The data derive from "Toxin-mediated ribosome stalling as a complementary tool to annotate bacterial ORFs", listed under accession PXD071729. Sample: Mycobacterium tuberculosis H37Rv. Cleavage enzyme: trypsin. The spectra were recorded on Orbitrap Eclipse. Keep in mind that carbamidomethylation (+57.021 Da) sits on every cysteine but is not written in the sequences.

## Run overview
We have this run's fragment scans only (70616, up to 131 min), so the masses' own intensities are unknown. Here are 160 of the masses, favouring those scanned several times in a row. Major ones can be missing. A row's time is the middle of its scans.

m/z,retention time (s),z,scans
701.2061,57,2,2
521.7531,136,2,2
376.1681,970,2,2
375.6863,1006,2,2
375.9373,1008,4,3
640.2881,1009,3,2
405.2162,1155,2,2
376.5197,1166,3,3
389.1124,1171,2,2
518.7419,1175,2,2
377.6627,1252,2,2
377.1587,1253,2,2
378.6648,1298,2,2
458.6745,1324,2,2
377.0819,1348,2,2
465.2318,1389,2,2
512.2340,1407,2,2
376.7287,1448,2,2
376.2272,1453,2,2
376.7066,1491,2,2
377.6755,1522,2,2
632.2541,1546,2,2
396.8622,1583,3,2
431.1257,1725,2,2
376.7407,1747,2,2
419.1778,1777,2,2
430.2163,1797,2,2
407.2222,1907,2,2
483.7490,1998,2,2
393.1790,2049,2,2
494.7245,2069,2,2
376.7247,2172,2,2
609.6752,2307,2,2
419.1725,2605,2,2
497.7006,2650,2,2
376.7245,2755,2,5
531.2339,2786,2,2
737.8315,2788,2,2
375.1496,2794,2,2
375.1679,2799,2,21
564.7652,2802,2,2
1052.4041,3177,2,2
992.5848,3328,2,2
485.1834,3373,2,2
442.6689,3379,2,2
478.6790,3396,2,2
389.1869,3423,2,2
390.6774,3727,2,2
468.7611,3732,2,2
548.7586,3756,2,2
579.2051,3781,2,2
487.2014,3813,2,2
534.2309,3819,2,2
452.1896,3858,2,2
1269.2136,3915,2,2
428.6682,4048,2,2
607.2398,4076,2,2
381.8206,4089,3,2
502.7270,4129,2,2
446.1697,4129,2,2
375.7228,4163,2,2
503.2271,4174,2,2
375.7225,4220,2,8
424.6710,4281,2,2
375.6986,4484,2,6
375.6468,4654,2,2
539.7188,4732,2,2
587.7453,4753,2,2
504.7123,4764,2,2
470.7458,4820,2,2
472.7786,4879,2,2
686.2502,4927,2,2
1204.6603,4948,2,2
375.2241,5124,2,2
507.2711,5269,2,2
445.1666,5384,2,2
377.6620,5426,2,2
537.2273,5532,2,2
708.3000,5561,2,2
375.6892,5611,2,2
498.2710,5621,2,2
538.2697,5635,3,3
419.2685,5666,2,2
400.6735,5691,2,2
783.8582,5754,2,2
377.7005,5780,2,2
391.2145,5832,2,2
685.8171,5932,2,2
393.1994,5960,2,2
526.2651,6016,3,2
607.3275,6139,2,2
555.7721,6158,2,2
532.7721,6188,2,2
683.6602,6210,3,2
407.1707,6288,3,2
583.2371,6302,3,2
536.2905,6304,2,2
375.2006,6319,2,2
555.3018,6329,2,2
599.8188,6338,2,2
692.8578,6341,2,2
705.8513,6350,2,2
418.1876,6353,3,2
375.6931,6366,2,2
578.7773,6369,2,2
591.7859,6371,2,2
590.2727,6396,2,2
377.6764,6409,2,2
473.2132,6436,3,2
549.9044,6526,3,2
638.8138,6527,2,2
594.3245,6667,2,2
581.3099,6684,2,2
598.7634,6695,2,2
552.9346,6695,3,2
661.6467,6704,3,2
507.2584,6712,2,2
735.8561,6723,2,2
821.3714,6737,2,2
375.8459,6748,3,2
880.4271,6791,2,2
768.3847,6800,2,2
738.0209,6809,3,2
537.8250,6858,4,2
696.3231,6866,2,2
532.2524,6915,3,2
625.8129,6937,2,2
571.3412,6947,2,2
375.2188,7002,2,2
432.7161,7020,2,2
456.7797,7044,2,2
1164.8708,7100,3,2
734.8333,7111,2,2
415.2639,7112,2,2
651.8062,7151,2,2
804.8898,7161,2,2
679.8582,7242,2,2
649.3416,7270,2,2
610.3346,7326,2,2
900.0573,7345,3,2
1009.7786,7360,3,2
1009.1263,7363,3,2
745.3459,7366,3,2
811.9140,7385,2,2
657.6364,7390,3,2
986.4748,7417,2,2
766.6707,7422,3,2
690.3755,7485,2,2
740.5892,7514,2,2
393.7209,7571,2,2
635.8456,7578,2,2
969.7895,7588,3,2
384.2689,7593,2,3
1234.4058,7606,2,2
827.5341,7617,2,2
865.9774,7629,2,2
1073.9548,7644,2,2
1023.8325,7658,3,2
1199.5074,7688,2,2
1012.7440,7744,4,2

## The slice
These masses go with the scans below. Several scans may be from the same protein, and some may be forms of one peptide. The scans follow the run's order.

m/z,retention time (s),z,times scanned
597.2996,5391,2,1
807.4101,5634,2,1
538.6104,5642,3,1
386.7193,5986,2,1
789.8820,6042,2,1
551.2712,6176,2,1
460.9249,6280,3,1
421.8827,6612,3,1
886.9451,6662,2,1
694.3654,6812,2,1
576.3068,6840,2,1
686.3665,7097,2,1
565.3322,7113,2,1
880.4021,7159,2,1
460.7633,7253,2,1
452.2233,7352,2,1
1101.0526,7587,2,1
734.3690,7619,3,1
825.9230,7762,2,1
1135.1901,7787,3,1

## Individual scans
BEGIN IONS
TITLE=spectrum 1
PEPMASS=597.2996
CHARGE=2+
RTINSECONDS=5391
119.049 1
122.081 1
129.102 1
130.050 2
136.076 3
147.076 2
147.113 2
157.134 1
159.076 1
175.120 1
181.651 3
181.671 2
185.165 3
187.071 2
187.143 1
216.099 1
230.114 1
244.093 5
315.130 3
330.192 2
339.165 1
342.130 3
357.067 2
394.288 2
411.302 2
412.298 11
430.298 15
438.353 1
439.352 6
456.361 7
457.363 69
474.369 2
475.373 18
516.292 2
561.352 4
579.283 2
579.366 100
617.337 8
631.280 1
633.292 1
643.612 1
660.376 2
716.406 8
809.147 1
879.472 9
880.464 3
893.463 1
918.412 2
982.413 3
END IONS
Matches:
  DAGAYVTVQGGR	highly likely, 90%
Protein: Possible oxidoreductase (Rv0161, O07406)
Labelled peaks:
136.076	immonium Y
159.076	a2
175.120	y1
187.071	b2
216.099	a3
244.093	b3
315.130	b4
516.292	y5
617.337	y6
716.406	y7
879.472	y8

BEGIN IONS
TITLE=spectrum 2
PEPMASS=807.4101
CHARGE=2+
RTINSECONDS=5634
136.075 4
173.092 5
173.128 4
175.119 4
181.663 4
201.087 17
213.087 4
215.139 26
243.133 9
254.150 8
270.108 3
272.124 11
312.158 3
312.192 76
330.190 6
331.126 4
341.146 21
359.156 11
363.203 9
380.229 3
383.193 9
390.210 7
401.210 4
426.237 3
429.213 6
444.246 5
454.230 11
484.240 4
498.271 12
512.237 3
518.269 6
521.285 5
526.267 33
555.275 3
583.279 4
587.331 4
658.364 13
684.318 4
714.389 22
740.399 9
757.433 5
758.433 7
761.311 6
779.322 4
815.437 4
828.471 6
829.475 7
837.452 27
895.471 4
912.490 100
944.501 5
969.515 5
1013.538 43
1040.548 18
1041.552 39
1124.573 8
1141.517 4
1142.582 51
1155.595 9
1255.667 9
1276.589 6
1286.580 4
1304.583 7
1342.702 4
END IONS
Matches:
  AEASIETPTPVQSQR	almost certain, 99%
Protein: Sec-independent protein translocase protein TatA (tatA, P9WGA1)
Labelled peaks:
173.092	a2
175.119	y1
201.087	b2
272.124	b3
341.146	b4-H2O
359.156	b4
390.210	y3
426.237	int. TPVQ
454.230	b5-H2O
498.271	y9-H2O 2+
518.269	y4
583.279	b6-H2O
684.318	b7-H2O
714.389	y6
815.437	y7
895.471	y8-NH3
912.490	y8
1013.538	y9
1124.573	y10-H2O
1142.582	y10
1255.667	y11
1342.702	y12
Likely interfering peptide: IESENPDAVANVQAR, 2+, precursor 806.90. Ions: b2 243.133, y6 658.364, y7 757.433, y8 828.471, y10 1040.548

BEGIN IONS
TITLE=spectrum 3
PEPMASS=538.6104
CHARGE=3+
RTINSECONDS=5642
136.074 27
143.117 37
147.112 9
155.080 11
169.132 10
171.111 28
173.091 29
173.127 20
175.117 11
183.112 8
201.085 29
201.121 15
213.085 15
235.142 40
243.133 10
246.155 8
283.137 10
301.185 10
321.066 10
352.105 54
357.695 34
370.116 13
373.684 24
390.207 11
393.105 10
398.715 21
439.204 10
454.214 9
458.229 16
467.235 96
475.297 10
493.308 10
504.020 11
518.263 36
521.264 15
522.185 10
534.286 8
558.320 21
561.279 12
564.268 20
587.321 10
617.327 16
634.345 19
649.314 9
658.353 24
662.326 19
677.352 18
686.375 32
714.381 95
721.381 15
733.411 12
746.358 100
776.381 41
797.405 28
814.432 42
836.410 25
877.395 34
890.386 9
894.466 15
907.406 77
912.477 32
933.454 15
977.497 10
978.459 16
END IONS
The same neutral mass as scan 2, in a different charge state and at about the same time. The peaks in common include scan 2's b2, y1, y3, y4, y6 and y8.
Matches:
  AEASIETPTPVQSQR	almost certain, 99%
Protein: Sec-independent protein translocase protein TatA (tatA, P9WGA1)
Labelled peaks:
173.091	a2
175.117	y1
201.085	b2
357.695	y6 2+
390.207	y3
518.263	y4
617.327	y5
714.381	y6
894.466	y8-H2O
912.477	y8
Likely interfering peptide: VYQQSGLGPK, 2+, precursor 538.79. Ions: y1 147.112, y3 301.185, y6 558.320, y7 686.375, b7 776.381, y8 814.432, y9 977.497

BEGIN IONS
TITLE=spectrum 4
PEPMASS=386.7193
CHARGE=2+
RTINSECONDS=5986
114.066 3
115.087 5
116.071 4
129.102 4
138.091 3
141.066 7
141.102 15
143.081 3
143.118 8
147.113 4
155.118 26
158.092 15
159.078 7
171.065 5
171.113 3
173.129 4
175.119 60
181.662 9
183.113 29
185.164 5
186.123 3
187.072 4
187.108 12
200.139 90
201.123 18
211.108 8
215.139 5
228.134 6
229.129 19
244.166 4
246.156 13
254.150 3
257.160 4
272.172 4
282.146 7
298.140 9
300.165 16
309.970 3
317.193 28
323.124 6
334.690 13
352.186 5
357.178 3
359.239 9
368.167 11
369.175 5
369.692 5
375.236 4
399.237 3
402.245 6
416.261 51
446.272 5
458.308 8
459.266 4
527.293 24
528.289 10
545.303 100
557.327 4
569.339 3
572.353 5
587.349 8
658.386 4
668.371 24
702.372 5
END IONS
Matches:
  NIEVAAR	almost certain, 99%
Protein: Probable transcriptional regulatory protein Rv2603c (Rv2603c, P9WGA5)
Labelled peaks:
115.087	int. AA-CO
143.081	int. AA
143.118	int. VA-CO
158.092	y1-NH3
171.113	int. VA
175.119	y1
200.139	a2
211.108	b2-NH3
228.134	b2
229.129	y2-NH3
246.156	y2
300.165	y3-NH3
317.193	y3
357.178	b3
399.237	y4-NH3
416.261	y4
545.303	y5
658.386	y6

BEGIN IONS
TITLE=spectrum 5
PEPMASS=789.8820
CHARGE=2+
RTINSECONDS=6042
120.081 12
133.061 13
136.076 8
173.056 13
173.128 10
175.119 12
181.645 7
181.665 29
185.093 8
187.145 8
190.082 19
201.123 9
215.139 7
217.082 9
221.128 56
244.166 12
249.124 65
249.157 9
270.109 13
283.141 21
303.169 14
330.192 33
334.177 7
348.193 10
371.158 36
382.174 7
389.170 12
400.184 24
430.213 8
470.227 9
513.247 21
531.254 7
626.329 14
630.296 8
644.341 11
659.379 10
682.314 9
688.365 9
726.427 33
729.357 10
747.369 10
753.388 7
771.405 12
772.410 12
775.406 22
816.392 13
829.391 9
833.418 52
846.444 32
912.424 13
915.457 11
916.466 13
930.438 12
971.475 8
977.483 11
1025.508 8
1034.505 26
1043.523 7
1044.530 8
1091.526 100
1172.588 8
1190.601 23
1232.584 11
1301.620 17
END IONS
Matches:
  DTATVGGMASTNAGGLR	almost certain, 99%
Protein: Possible oxidoreductase (Rv0161, O07406)
Labelled peaks:
175.119	y1
217.082	b2
270.109	b3-H2O
371.158	b4-H2O
389.170	b4
470.227	b5-H2O
775.406	y8
846.444	y9
977.483	y10
1034.505	y11
1091.526	y12
1172.588	y13-H2O
1190.601	y13

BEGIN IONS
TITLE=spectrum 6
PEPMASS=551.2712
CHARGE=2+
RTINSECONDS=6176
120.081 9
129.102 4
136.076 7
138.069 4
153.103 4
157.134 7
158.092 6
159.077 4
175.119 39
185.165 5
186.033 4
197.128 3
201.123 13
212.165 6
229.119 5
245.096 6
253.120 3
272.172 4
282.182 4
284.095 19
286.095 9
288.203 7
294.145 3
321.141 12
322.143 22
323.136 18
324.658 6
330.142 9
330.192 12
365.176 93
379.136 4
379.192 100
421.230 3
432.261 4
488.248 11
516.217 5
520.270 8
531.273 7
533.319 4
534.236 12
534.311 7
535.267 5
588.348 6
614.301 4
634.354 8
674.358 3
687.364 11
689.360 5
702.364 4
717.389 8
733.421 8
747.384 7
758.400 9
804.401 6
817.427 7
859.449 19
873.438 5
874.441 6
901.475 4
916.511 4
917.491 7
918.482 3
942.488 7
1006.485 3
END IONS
Matches:
  DIDAGVPMQR	highly likely, 90%
Protein: Protein Rv1367c (Rv1367c, P9WLZ3)
Labelled peaks:
158.092	y1-NH3
175.119	y1
201.123	a2
229.119	b2
531.273	y4
687.364	y6
758.400	y7
873.438	y8
874.441	y8 iso1

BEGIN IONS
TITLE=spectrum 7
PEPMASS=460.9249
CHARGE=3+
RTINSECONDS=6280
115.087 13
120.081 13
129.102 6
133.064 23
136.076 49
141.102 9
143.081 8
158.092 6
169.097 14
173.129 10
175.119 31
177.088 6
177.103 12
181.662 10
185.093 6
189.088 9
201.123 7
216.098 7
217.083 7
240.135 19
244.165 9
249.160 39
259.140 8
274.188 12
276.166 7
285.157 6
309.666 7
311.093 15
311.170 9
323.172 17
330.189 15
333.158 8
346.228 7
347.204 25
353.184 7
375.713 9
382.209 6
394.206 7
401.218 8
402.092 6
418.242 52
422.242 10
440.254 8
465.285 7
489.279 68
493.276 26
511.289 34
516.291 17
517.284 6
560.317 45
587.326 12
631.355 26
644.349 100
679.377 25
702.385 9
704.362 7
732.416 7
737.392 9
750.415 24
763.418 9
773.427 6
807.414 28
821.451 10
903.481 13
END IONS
Matches:
  APAATVPAAAAAAATR	almost certain, 99%
Protein: PPE family protein PPE4 (PPE4, P9WI43)
Labelled peaks:
115.087	int. AA-CO
141.102	a2
143.081	int. AA
158.092	y1-NH3
169.097	b2
173.129	int. TV-CO
175.119	y1
201.123	int. TV
240.135	b3
259.140	y2-NH3
276.166	y2
285.157	int. AAAA
311.170	b4
347.204	y3
382.209	int. PAAAA
394.206	b5-H2O
401.218	y4-NH3
418.242	y4
440.254	int. PAATV
489.279	y5
493.276	b6-H2O
511.289	b6
560.317	y6
631.355	y7
679.377	b8
702.385	y8
750.415	b9
773.427	y9
821.451	b10

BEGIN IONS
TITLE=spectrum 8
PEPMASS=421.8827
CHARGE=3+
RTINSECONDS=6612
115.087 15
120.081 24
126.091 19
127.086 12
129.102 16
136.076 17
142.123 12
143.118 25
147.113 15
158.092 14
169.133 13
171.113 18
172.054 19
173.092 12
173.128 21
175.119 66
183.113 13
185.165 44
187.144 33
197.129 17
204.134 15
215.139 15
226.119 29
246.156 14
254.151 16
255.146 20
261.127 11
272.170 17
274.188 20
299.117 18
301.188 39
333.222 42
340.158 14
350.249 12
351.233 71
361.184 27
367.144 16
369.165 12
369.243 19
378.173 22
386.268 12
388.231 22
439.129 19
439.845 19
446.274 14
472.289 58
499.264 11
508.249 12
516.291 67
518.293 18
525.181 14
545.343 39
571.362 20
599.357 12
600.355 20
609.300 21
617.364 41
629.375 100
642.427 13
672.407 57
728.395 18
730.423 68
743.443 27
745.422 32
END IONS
Matches:
  AGGAVAEVYAEAR	about even, 60%
  QVLTGAGEFDAR	less likely, 10%
  anything else	less likely, 30%
Another sequence also explains some of the peaks.
Protein: Alkyl hydroperoxide reductase Rv2159c (Rv2159c, O06218), if the peptide is right
Labelled peaks for the leading candidate:
136.076	immonium Y
158.092	a3
175.119	y1
246.156	y2
609.300	y5
Likely interfering peptide: LTIQNVR, 2+, precursor 422.26. Ions: b2 215.139, y2 274.188, y3 388.231, y4 516.291, y5 629.375, y6 730.423

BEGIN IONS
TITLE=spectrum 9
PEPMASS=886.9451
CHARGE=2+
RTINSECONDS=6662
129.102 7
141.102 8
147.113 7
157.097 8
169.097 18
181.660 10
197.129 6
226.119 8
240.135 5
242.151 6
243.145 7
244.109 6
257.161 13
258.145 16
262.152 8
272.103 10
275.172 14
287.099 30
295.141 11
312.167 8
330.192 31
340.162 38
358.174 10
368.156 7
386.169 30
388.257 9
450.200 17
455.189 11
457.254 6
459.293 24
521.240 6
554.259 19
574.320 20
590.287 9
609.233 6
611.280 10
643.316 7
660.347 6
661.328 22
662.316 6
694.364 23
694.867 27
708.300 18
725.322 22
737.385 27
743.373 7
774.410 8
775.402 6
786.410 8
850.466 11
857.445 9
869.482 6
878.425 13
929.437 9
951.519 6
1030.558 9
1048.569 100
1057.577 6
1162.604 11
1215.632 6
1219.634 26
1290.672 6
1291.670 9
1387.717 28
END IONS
Matches:
  VGGGDPAGNPTLYDAIQK	almost certain, 99%
Protein: Probable transcriptional regulatory protein Rv2603c (Rv2603c, P9WGA5)
Labelled peaks:
129.102	a2
141.102	int. PA-CO
147.113	y1
157.097	b2
169.097	int. PA
226.119	int. PAG
242.151	int. IQ
257.161	y2-H2O
258.145	y2-NH3
275.172	y2
287.099	int. GGGD
340.162	int. PAGN
358.174	a5
368.156	b5-H2O
386.169	b5
388.257	y3
459.293	y4
554.259	b7
574.320	y5
590.287	int. PTLYD
611.280	b8
694.364	y13 2+
694.867	y13 2+ iso1
708.300	b9-NH3
725.322	b9
737.385	y6
743.373	y14-NH3 2+
850.466	y7
878.425	precursor-NH3 2+
951.519	y8
1030.558	y9-H2O
1048.569	y9
1162.604	y10
1219.634	y11
1290.672	y12
1291.670	y12 iso1
1387.717	y13

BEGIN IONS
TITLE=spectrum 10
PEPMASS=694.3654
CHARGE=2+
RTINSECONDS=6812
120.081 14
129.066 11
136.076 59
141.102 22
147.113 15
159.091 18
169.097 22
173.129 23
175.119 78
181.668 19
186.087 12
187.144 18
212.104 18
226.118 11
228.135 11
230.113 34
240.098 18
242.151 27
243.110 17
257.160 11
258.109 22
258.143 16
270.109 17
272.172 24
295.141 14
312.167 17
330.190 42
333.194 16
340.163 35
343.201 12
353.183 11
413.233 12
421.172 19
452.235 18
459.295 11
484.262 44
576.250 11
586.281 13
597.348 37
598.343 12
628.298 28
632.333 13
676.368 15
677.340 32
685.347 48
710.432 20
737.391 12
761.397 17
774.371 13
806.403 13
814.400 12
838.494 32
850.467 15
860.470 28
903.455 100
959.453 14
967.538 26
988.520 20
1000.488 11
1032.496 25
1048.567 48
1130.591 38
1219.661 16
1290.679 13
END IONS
Compared with scan 9, the neutral mass is about 385.16 Da lighter. Recurring here: that scan's y1, y4, y6, y7, y9 and y12. Shifted by that mass: scan 9's b7 to 169.097 (b2 here), b8 to 226.118 (b3 here), b9 to 340.163 (b4 here).
Matches:
  PAGNPTLYDAIQK	almost certain, 99%
Protein: Probable transcriptional regulatory protein Rv2603c (Rv2603c, P9WGA5)
Labelled peaks:
136.076	immonium Y
141.102	a2
147.113	y1
169.097	b2
226.118	b3
243.110	int. AGN
257.160	y2-H2O
258.143	y2-NH3
312.167	a4
340.163	b4
459.295	y4
685.347	precursor-H2O 2+
737.391	y6
814.400	b8
850.467	y7
1000.488	b10
1048.567	y9
1290.679	y12

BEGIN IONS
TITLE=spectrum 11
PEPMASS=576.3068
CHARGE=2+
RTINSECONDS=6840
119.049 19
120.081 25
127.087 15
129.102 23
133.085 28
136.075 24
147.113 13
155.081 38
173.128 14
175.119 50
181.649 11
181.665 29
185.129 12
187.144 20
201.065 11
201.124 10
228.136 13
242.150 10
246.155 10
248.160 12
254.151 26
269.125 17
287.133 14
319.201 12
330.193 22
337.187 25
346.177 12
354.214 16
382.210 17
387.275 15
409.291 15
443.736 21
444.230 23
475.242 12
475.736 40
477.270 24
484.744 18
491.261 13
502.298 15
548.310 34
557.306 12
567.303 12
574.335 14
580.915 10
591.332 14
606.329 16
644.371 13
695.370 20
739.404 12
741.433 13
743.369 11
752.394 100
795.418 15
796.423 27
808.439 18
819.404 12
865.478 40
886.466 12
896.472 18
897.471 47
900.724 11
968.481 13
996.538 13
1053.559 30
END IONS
Matches:
  GAGTLGFAGTATK	almost certain, 99%
Protein: PPE family protein PPE4 (PPE4, P9WI43)
Labelled peaks:
120.081	immonium F
129.102	y1-H2O
147.113	y1
248.160	y2
269.125	b4-H2O
287.133	b4
319.201	y3
382.210	b5-H2O
477.270	y5
548.310	y6
567.303	precursor-H2O 2+
695.370	y7
752.394	y8
865.478	y9

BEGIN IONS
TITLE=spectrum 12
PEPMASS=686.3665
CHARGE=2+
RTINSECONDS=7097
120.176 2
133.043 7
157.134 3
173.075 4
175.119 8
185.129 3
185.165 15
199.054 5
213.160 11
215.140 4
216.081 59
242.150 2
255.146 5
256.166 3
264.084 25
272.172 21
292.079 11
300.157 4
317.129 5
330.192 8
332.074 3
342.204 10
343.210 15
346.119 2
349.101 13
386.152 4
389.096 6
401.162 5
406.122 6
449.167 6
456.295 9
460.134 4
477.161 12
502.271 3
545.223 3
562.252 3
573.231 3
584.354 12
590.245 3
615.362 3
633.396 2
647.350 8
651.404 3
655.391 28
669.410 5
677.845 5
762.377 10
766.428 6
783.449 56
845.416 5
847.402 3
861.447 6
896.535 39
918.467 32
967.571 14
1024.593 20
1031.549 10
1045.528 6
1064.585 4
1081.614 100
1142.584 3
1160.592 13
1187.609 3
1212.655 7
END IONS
Matches:
  LAAASIDDIGAAAGR	highly likely, 90%
Protein: Inner membrane protein YedI (yedI, A0A1K2V0Q2)
Labelled peaks:
157.134	a2
175.119	y1
185.129	b2
256.166	b3
502.271	y6
615.362	y7
677.845	precursor-NH3 2+
845.416	y9
1045.528	y11
1187.609	y13
Likely interfering peptide: CMGGAIQAQLAPR, 2+, precursor 686.84. Ions: y2 272.172, b2 292.079, y3 343.210, b3 349.101, b4 406.122, y4 456.295, b5 477.161, y5 584.354, b6 590.245, y6 655.391, y7 783.449, y8 896.535, y9 967.571, y10 1024.593, y11 1081.614, y12 1212.655

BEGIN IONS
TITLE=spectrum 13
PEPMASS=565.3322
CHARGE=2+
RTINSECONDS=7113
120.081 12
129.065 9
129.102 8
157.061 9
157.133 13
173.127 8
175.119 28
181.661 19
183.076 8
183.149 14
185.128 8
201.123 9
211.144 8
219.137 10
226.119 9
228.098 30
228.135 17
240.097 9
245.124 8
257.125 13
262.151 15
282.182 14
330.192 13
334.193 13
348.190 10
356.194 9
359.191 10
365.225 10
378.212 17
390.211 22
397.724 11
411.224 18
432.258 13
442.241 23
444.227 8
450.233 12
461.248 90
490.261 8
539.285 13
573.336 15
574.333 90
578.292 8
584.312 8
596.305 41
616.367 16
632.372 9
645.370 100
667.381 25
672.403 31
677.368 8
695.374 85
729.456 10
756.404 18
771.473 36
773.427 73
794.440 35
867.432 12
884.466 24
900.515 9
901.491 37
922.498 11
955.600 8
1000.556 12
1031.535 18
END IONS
Matches:
  SSALVVNQLAK	highly likely, 90%
Protein: Conserved membrane protein (Rv1431, O06827)
Labelled peaks:
129.102	y1-H2O
157.061	b2-H2O
201.123	y2-NH3
228.098	b3-H2O
359.191	b4
573.336	y5
672.403	y6
771.473	y7
955.600	y9

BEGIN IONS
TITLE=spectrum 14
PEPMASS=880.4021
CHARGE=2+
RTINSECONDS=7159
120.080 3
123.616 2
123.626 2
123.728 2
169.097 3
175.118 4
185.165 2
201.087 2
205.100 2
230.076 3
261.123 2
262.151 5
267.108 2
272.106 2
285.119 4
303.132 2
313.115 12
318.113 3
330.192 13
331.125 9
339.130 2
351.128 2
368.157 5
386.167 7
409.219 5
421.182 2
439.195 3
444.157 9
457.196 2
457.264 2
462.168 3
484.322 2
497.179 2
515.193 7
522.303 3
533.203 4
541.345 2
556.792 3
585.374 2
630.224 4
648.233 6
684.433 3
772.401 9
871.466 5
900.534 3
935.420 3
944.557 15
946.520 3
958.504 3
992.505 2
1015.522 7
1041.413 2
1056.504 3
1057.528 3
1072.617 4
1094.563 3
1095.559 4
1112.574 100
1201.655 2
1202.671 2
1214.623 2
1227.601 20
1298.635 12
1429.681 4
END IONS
Matches:
  N(deam)GGTMADPGSVSYLFSR	almost certain, 98%
Protein: Probable transcriptional regulatory protein Rv2603c (Rv2603c, P9WGA5)
Labelled peaks:
120.080	immonium F
175.118	y1
230.076	b3
262.151	y2
303.132	a4
313.115	b4-H2O
318.113	int. MAD
331.125	b4
409.219	y3
444.157	b5-H2O
462.168	b5
515.193	b6-H2O
522.303	y4
533.203	b6
556.792	y10 2+
630.224	b7-H2O
648.233	b7
772.401	y6
871.466	y7
958.504	y8
1015.522	y9
1094.563	y10-H2O
1112.574	y10
1227.601	y11
1298.635	y12
1429.681	y13

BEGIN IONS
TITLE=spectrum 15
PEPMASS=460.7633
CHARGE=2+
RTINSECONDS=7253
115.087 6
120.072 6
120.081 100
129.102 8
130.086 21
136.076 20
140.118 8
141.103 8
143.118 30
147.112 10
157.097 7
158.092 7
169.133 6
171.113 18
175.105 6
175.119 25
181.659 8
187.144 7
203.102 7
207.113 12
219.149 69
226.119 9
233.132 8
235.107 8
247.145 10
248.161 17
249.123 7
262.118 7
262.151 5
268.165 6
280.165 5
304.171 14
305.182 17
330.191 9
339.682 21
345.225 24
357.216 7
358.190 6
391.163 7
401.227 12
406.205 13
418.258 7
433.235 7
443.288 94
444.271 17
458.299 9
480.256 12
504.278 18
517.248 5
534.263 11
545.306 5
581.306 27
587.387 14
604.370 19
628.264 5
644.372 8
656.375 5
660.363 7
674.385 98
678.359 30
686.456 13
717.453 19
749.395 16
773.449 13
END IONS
Matches:
  FVGLAQGTK	almost certain, 99%
Protein: Peptidyl-prolyl cis-trans isomerase A (ppiA, P9WHW3)
Labelled peaks:
120.081	immonium F
129.102	y1-H2O
130.086	y1-NH3
147.112	y1
219.149	a2
247.145	b2
248.161	y2
304.171	b3
305.182	y3
433.235	y4
504.278	y5
656.375	y7-H2O
674.385	y7
773.449	y8

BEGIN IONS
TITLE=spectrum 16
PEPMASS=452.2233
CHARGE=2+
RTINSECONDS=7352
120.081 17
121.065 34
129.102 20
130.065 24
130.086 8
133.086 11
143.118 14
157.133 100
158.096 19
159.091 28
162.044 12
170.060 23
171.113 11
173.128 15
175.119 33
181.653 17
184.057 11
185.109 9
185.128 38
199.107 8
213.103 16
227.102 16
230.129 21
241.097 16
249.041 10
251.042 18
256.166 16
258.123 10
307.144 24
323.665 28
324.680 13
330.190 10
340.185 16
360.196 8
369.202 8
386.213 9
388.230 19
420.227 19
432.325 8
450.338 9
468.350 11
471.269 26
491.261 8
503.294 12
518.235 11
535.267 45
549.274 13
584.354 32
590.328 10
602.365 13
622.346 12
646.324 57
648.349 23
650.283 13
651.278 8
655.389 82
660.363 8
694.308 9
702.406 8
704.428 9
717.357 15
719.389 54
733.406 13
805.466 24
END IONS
Matches:
  WAPELCK	almost certain, 99%
Protein: Protein Rv1367c (Rv1367c, P9WLZ3)
Labelled peaks:
129.102	y1-H2O
130.086	y1-NH3
159.091	immonium W
230.129	a2
258.123	b2
307.144	y2
323.665	y5 2+
420.227	y3
549.274	y4
646.324	y5
717.357	y6

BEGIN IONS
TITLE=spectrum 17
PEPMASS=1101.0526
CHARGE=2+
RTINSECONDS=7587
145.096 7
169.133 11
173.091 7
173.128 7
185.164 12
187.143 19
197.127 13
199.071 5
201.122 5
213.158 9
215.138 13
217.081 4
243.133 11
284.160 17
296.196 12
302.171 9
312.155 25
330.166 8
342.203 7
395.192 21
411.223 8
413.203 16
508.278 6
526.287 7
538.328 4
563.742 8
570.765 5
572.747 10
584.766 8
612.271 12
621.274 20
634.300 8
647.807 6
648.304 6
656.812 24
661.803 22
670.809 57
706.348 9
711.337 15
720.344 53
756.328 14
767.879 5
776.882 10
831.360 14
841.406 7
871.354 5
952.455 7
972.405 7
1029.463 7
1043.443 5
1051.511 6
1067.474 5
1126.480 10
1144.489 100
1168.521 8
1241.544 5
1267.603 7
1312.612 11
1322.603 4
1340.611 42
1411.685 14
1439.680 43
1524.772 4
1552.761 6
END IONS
Matches:
  TATDGNDRPTDPVVIESITIS	highly likely, 90%
Protein: Peptidyl-prolyl cis-trans isomerase A (ppiA, P9WHW3)
Labelled peaks:
145.096	a2
169.133	int. PV-CO
173.091	b2
185.164	int. VI-CO
187.143	int. IT-CO
197.127	int. PV
199.071	int. TD-H2O
201.122	y2-H2O
213.158	int. VI
215.138	int. IT
217.081	int. TD
243.133	int. IE
296.196	int. PVV
302.171	y3-H2O
312.155	int. DPV
330.166	int. IES
342.203	int. VIE
411.223	int. DPVV
413.203	int. TDPV
538.328	int. PVVIE
563.742	b11-H2O 2+
572.747	b11 2+
612.271	b12-H2O 2+
621.274	b12 2+
661.803	b13-H2O 2+
670.809	b13 2+
711.337	b14-H2O 2+
720.344	b14 2+
767.879	b15-H2O 2+
776.882	b15 2+
831.360	b8
841.406	b16 2+
1029.463	b10
1126.480	b11-H2O
1144.489	b11
1241.544	b12
1312.612	a13
1322.603	b13-H2O
1340.611	b13
1411.685	a14
1439.680	b14
1524.772	a15
1552.761	b15

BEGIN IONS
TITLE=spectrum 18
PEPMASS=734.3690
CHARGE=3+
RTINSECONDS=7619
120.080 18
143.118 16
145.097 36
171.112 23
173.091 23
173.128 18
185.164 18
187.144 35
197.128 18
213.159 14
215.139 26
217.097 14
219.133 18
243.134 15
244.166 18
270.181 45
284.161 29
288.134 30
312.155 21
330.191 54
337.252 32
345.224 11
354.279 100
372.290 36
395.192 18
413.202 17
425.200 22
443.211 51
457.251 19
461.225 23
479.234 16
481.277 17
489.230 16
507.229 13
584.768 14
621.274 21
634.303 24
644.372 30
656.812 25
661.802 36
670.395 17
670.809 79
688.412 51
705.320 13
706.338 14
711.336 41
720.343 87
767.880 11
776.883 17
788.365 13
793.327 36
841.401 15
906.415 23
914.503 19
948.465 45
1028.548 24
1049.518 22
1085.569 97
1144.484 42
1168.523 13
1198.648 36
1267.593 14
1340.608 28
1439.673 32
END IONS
The same neutral mass as scan 17, at another charge. The peaks in common include scan 17's b11, b12 2+, b13, b13 2+, b14, b14 2+, b15 2+ and b16 2+.
Matches:
  TATDGNDRPTDPVVIESITIS	highly likely, 90%
Protein: Peptidyl-prolyl cis-trans isomerase A (ppiA, P9WHW3)
Labelled peaks:
145.097	a2
173.091	b2
219.133	y2
312.155	int. DPV
413.202	int. TDPV
621.274	b12 2+
661.802	b13-H2O 2+
670.809	b13 2+
711.336	b14-H2O 2+
720.343	b14 2+
767.880	b15-H2O 2+
776.883	b15 2+
841.401	b16 2+
1144.484	b11
1340.608	b13
1439.673	b14
Likely interfering peptide: AVVIGNGNVALDVAR, 2+, precursor 734.42. Ions: b2 171.112, b3 270.181, y3 345.224, y6 644.372, y9 914.503, y10 1028.548, y11 1085.569, y12 1198.648

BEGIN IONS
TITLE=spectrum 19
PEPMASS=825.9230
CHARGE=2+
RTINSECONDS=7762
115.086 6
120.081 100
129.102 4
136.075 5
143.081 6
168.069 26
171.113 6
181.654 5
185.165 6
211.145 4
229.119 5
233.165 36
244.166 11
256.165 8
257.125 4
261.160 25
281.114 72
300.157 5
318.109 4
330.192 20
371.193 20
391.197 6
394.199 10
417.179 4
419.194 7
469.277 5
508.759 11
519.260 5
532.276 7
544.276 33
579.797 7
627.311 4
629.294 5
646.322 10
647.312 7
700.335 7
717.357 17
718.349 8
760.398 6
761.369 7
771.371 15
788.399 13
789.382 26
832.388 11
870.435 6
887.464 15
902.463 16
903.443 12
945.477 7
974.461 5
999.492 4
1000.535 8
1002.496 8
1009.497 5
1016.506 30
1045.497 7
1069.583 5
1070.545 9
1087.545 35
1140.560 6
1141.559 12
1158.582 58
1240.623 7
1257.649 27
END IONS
Matches:
  AALDPTGYLNAAVLFD	almost certain, 99%
Protein: Possible oxidoreductase (Rv0161, O07406)
Labelled peaks:
115.086	a2
120.081	immonium F
136.075	immonium Y
143.081	b2
171.113	int. AV
229.119	int. LD
233.165	int. LF-CO
256.165	b3
257.125	int. NAA
261.160	int. LF
281.114	y2
300.157	int. ALD
371.193	b4
391.197	int. YLN
394.199	y3
419.194	int. PTGY
532.276	int. PTGYL
646.322	int. PTGYLN
771.371	b8-H2O
789.382	b8
902.463	b9
1016.506	b10
1087.545	b11
1140.560	b12-H2O
1141.559	b12-NH3
1158.582	b12
1240.623	b13-NH3
1257.649	b13

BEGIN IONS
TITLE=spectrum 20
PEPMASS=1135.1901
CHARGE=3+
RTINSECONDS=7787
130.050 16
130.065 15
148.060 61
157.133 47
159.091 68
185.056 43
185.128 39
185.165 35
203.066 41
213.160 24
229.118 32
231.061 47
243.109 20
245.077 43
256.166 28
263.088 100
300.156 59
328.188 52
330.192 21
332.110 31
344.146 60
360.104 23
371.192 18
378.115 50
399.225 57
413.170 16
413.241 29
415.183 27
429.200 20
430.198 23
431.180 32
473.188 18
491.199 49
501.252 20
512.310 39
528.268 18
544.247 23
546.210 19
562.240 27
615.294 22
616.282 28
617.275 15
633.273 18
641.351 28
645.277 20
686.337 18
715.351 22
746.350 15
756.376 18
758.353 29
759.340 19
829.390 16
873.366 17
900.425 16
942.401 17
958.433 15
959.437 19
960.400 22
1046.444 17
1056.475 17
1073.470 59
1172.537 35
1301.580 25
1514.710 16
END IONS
Matches:
  LVDALEDSDDVQNVWTNVDVSDEVLAALDDE	almost certain, 99%
Protein: Probable transcriptional regulatory protein Rv2603c (Rv2603c, P9WGA5)
Labelled peaks:
130.050	y1-H2O
148.060	y1
157.133	int. AL-CO
159.091	immonium W
185.056	int. DS-H2O
185.128	int. AL
185.165	a2
203.066	int. DS
213.160	b2
229.118	int. EV
231.061	int. DD
243.109	int. QN
245.077	y2-H2O
256.166	int. LAA
263.088	y2
300.156	int. DAL
328.188	b3
332.110	int. EDS
344.146	int. DEV
360.104	y3-H2O
371.192	int. AALD
378.115	y3
399.225	b4
413.241	int. EVLA
415.183	int. ALDD
429.200	int. DALE
430.198	int. TNVD
431.180	int. VSDE
473.188	y4-H2O
491.199	y4
512.310	b5
562.240	y5
633.273	y6
641.351	b6
746.350	y7
756.376	b7
958.433	b9
1073.470	b10
1172.537	b11

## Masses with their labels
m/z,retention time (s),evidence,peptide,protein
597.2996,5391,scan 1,DAGAYVTVQGGR,Possible oxidoreductase (O07406)
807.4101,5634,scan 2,AEASIETPTPVQSQR,tatA
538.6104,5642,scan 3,AEASIETPTPVQSQR,tatA
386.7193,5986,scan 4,NIEVAAR,Rv2603c
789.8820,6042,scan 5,DTATVGGMASTNAGGLR,Possible oxidoreductase (O07406)
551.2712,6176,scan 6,DIDAGVPMQR,Rv1367c
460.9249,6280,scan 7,APAATVPAAAAAAATR,PPE4
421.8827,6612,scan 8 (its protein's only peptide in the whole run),AGGAVAEVYAEAR (uncertain),"Rv2159c, if the peptide is right (rests on one peptide)"
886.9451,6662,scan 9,VGGGDPAGNPTLYDAIQK,Rv2603c
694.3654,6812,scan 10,PAGNPTLYDAIQK,Rv2603c
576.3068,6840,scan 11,GAGTLGFAGTATK,PPE4
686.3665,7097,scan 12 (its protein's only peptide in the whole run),LAAASIDDIGAAAGR,yedI (rests on one peptide)
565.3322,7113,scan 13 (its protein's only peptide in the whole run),SSALVVNQLAK,Conserved membrane protein (O06827) (rests on one peptide)
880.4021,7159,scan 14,N(deam)GGTMADPGSVSYLFSR,Rv2603c
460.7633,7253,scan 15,FVGLAQGTK,ppiA
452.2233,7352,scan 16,WAPELCK,Rv1367c
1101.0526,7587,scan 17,TATDGNDRPTDPVVIESITIS,ppiA
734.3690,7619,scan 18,TATDGNDRPTDPVVIESITIS,ppiA
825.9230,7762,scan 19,AALDPTGYLNAAVLFD,Possible oxidoreductase (O07406)
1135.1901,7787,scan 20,LVDALEDSDDVQNVWTNVDVSDEVLAALDDE,Rv2603c

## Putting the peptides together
- Scans 1, 5 and 19: 3 peptides of Possible oxidoreductase (Rv0161, O07406). These scans cover residues 57-68, 132-148 and 434-449 of its 449 residues.
- Scans 4, 9, 10, 14 and 20: 5 peptides of Probable transcriptional regulatory protein Rv2603c (Rv2603c, P9WGA5). These scans cover residues 31-55, 121-137 and 221-251 of its 251 residues.
- Scans 6 and 16: 2 peptides of Protein Rv1367c (Rv1367c, P9WLZ3). These scans cover residues 42-51 and 87-93 of its 401 residues.
- Scans 7 and 11: 2 peptides of PPE family protein PPE4 (PPE4, P9WI43). These scans cover residues 386-401 and 445-457 of its 513 residues.
- Scans 15, 17 and 18: 2 peptides of Peptidyl-prolyl cis-trans isomerase A (ppiA, P9WHW3). These scans cover residues 42-50 and 162-182 of its 182 residues.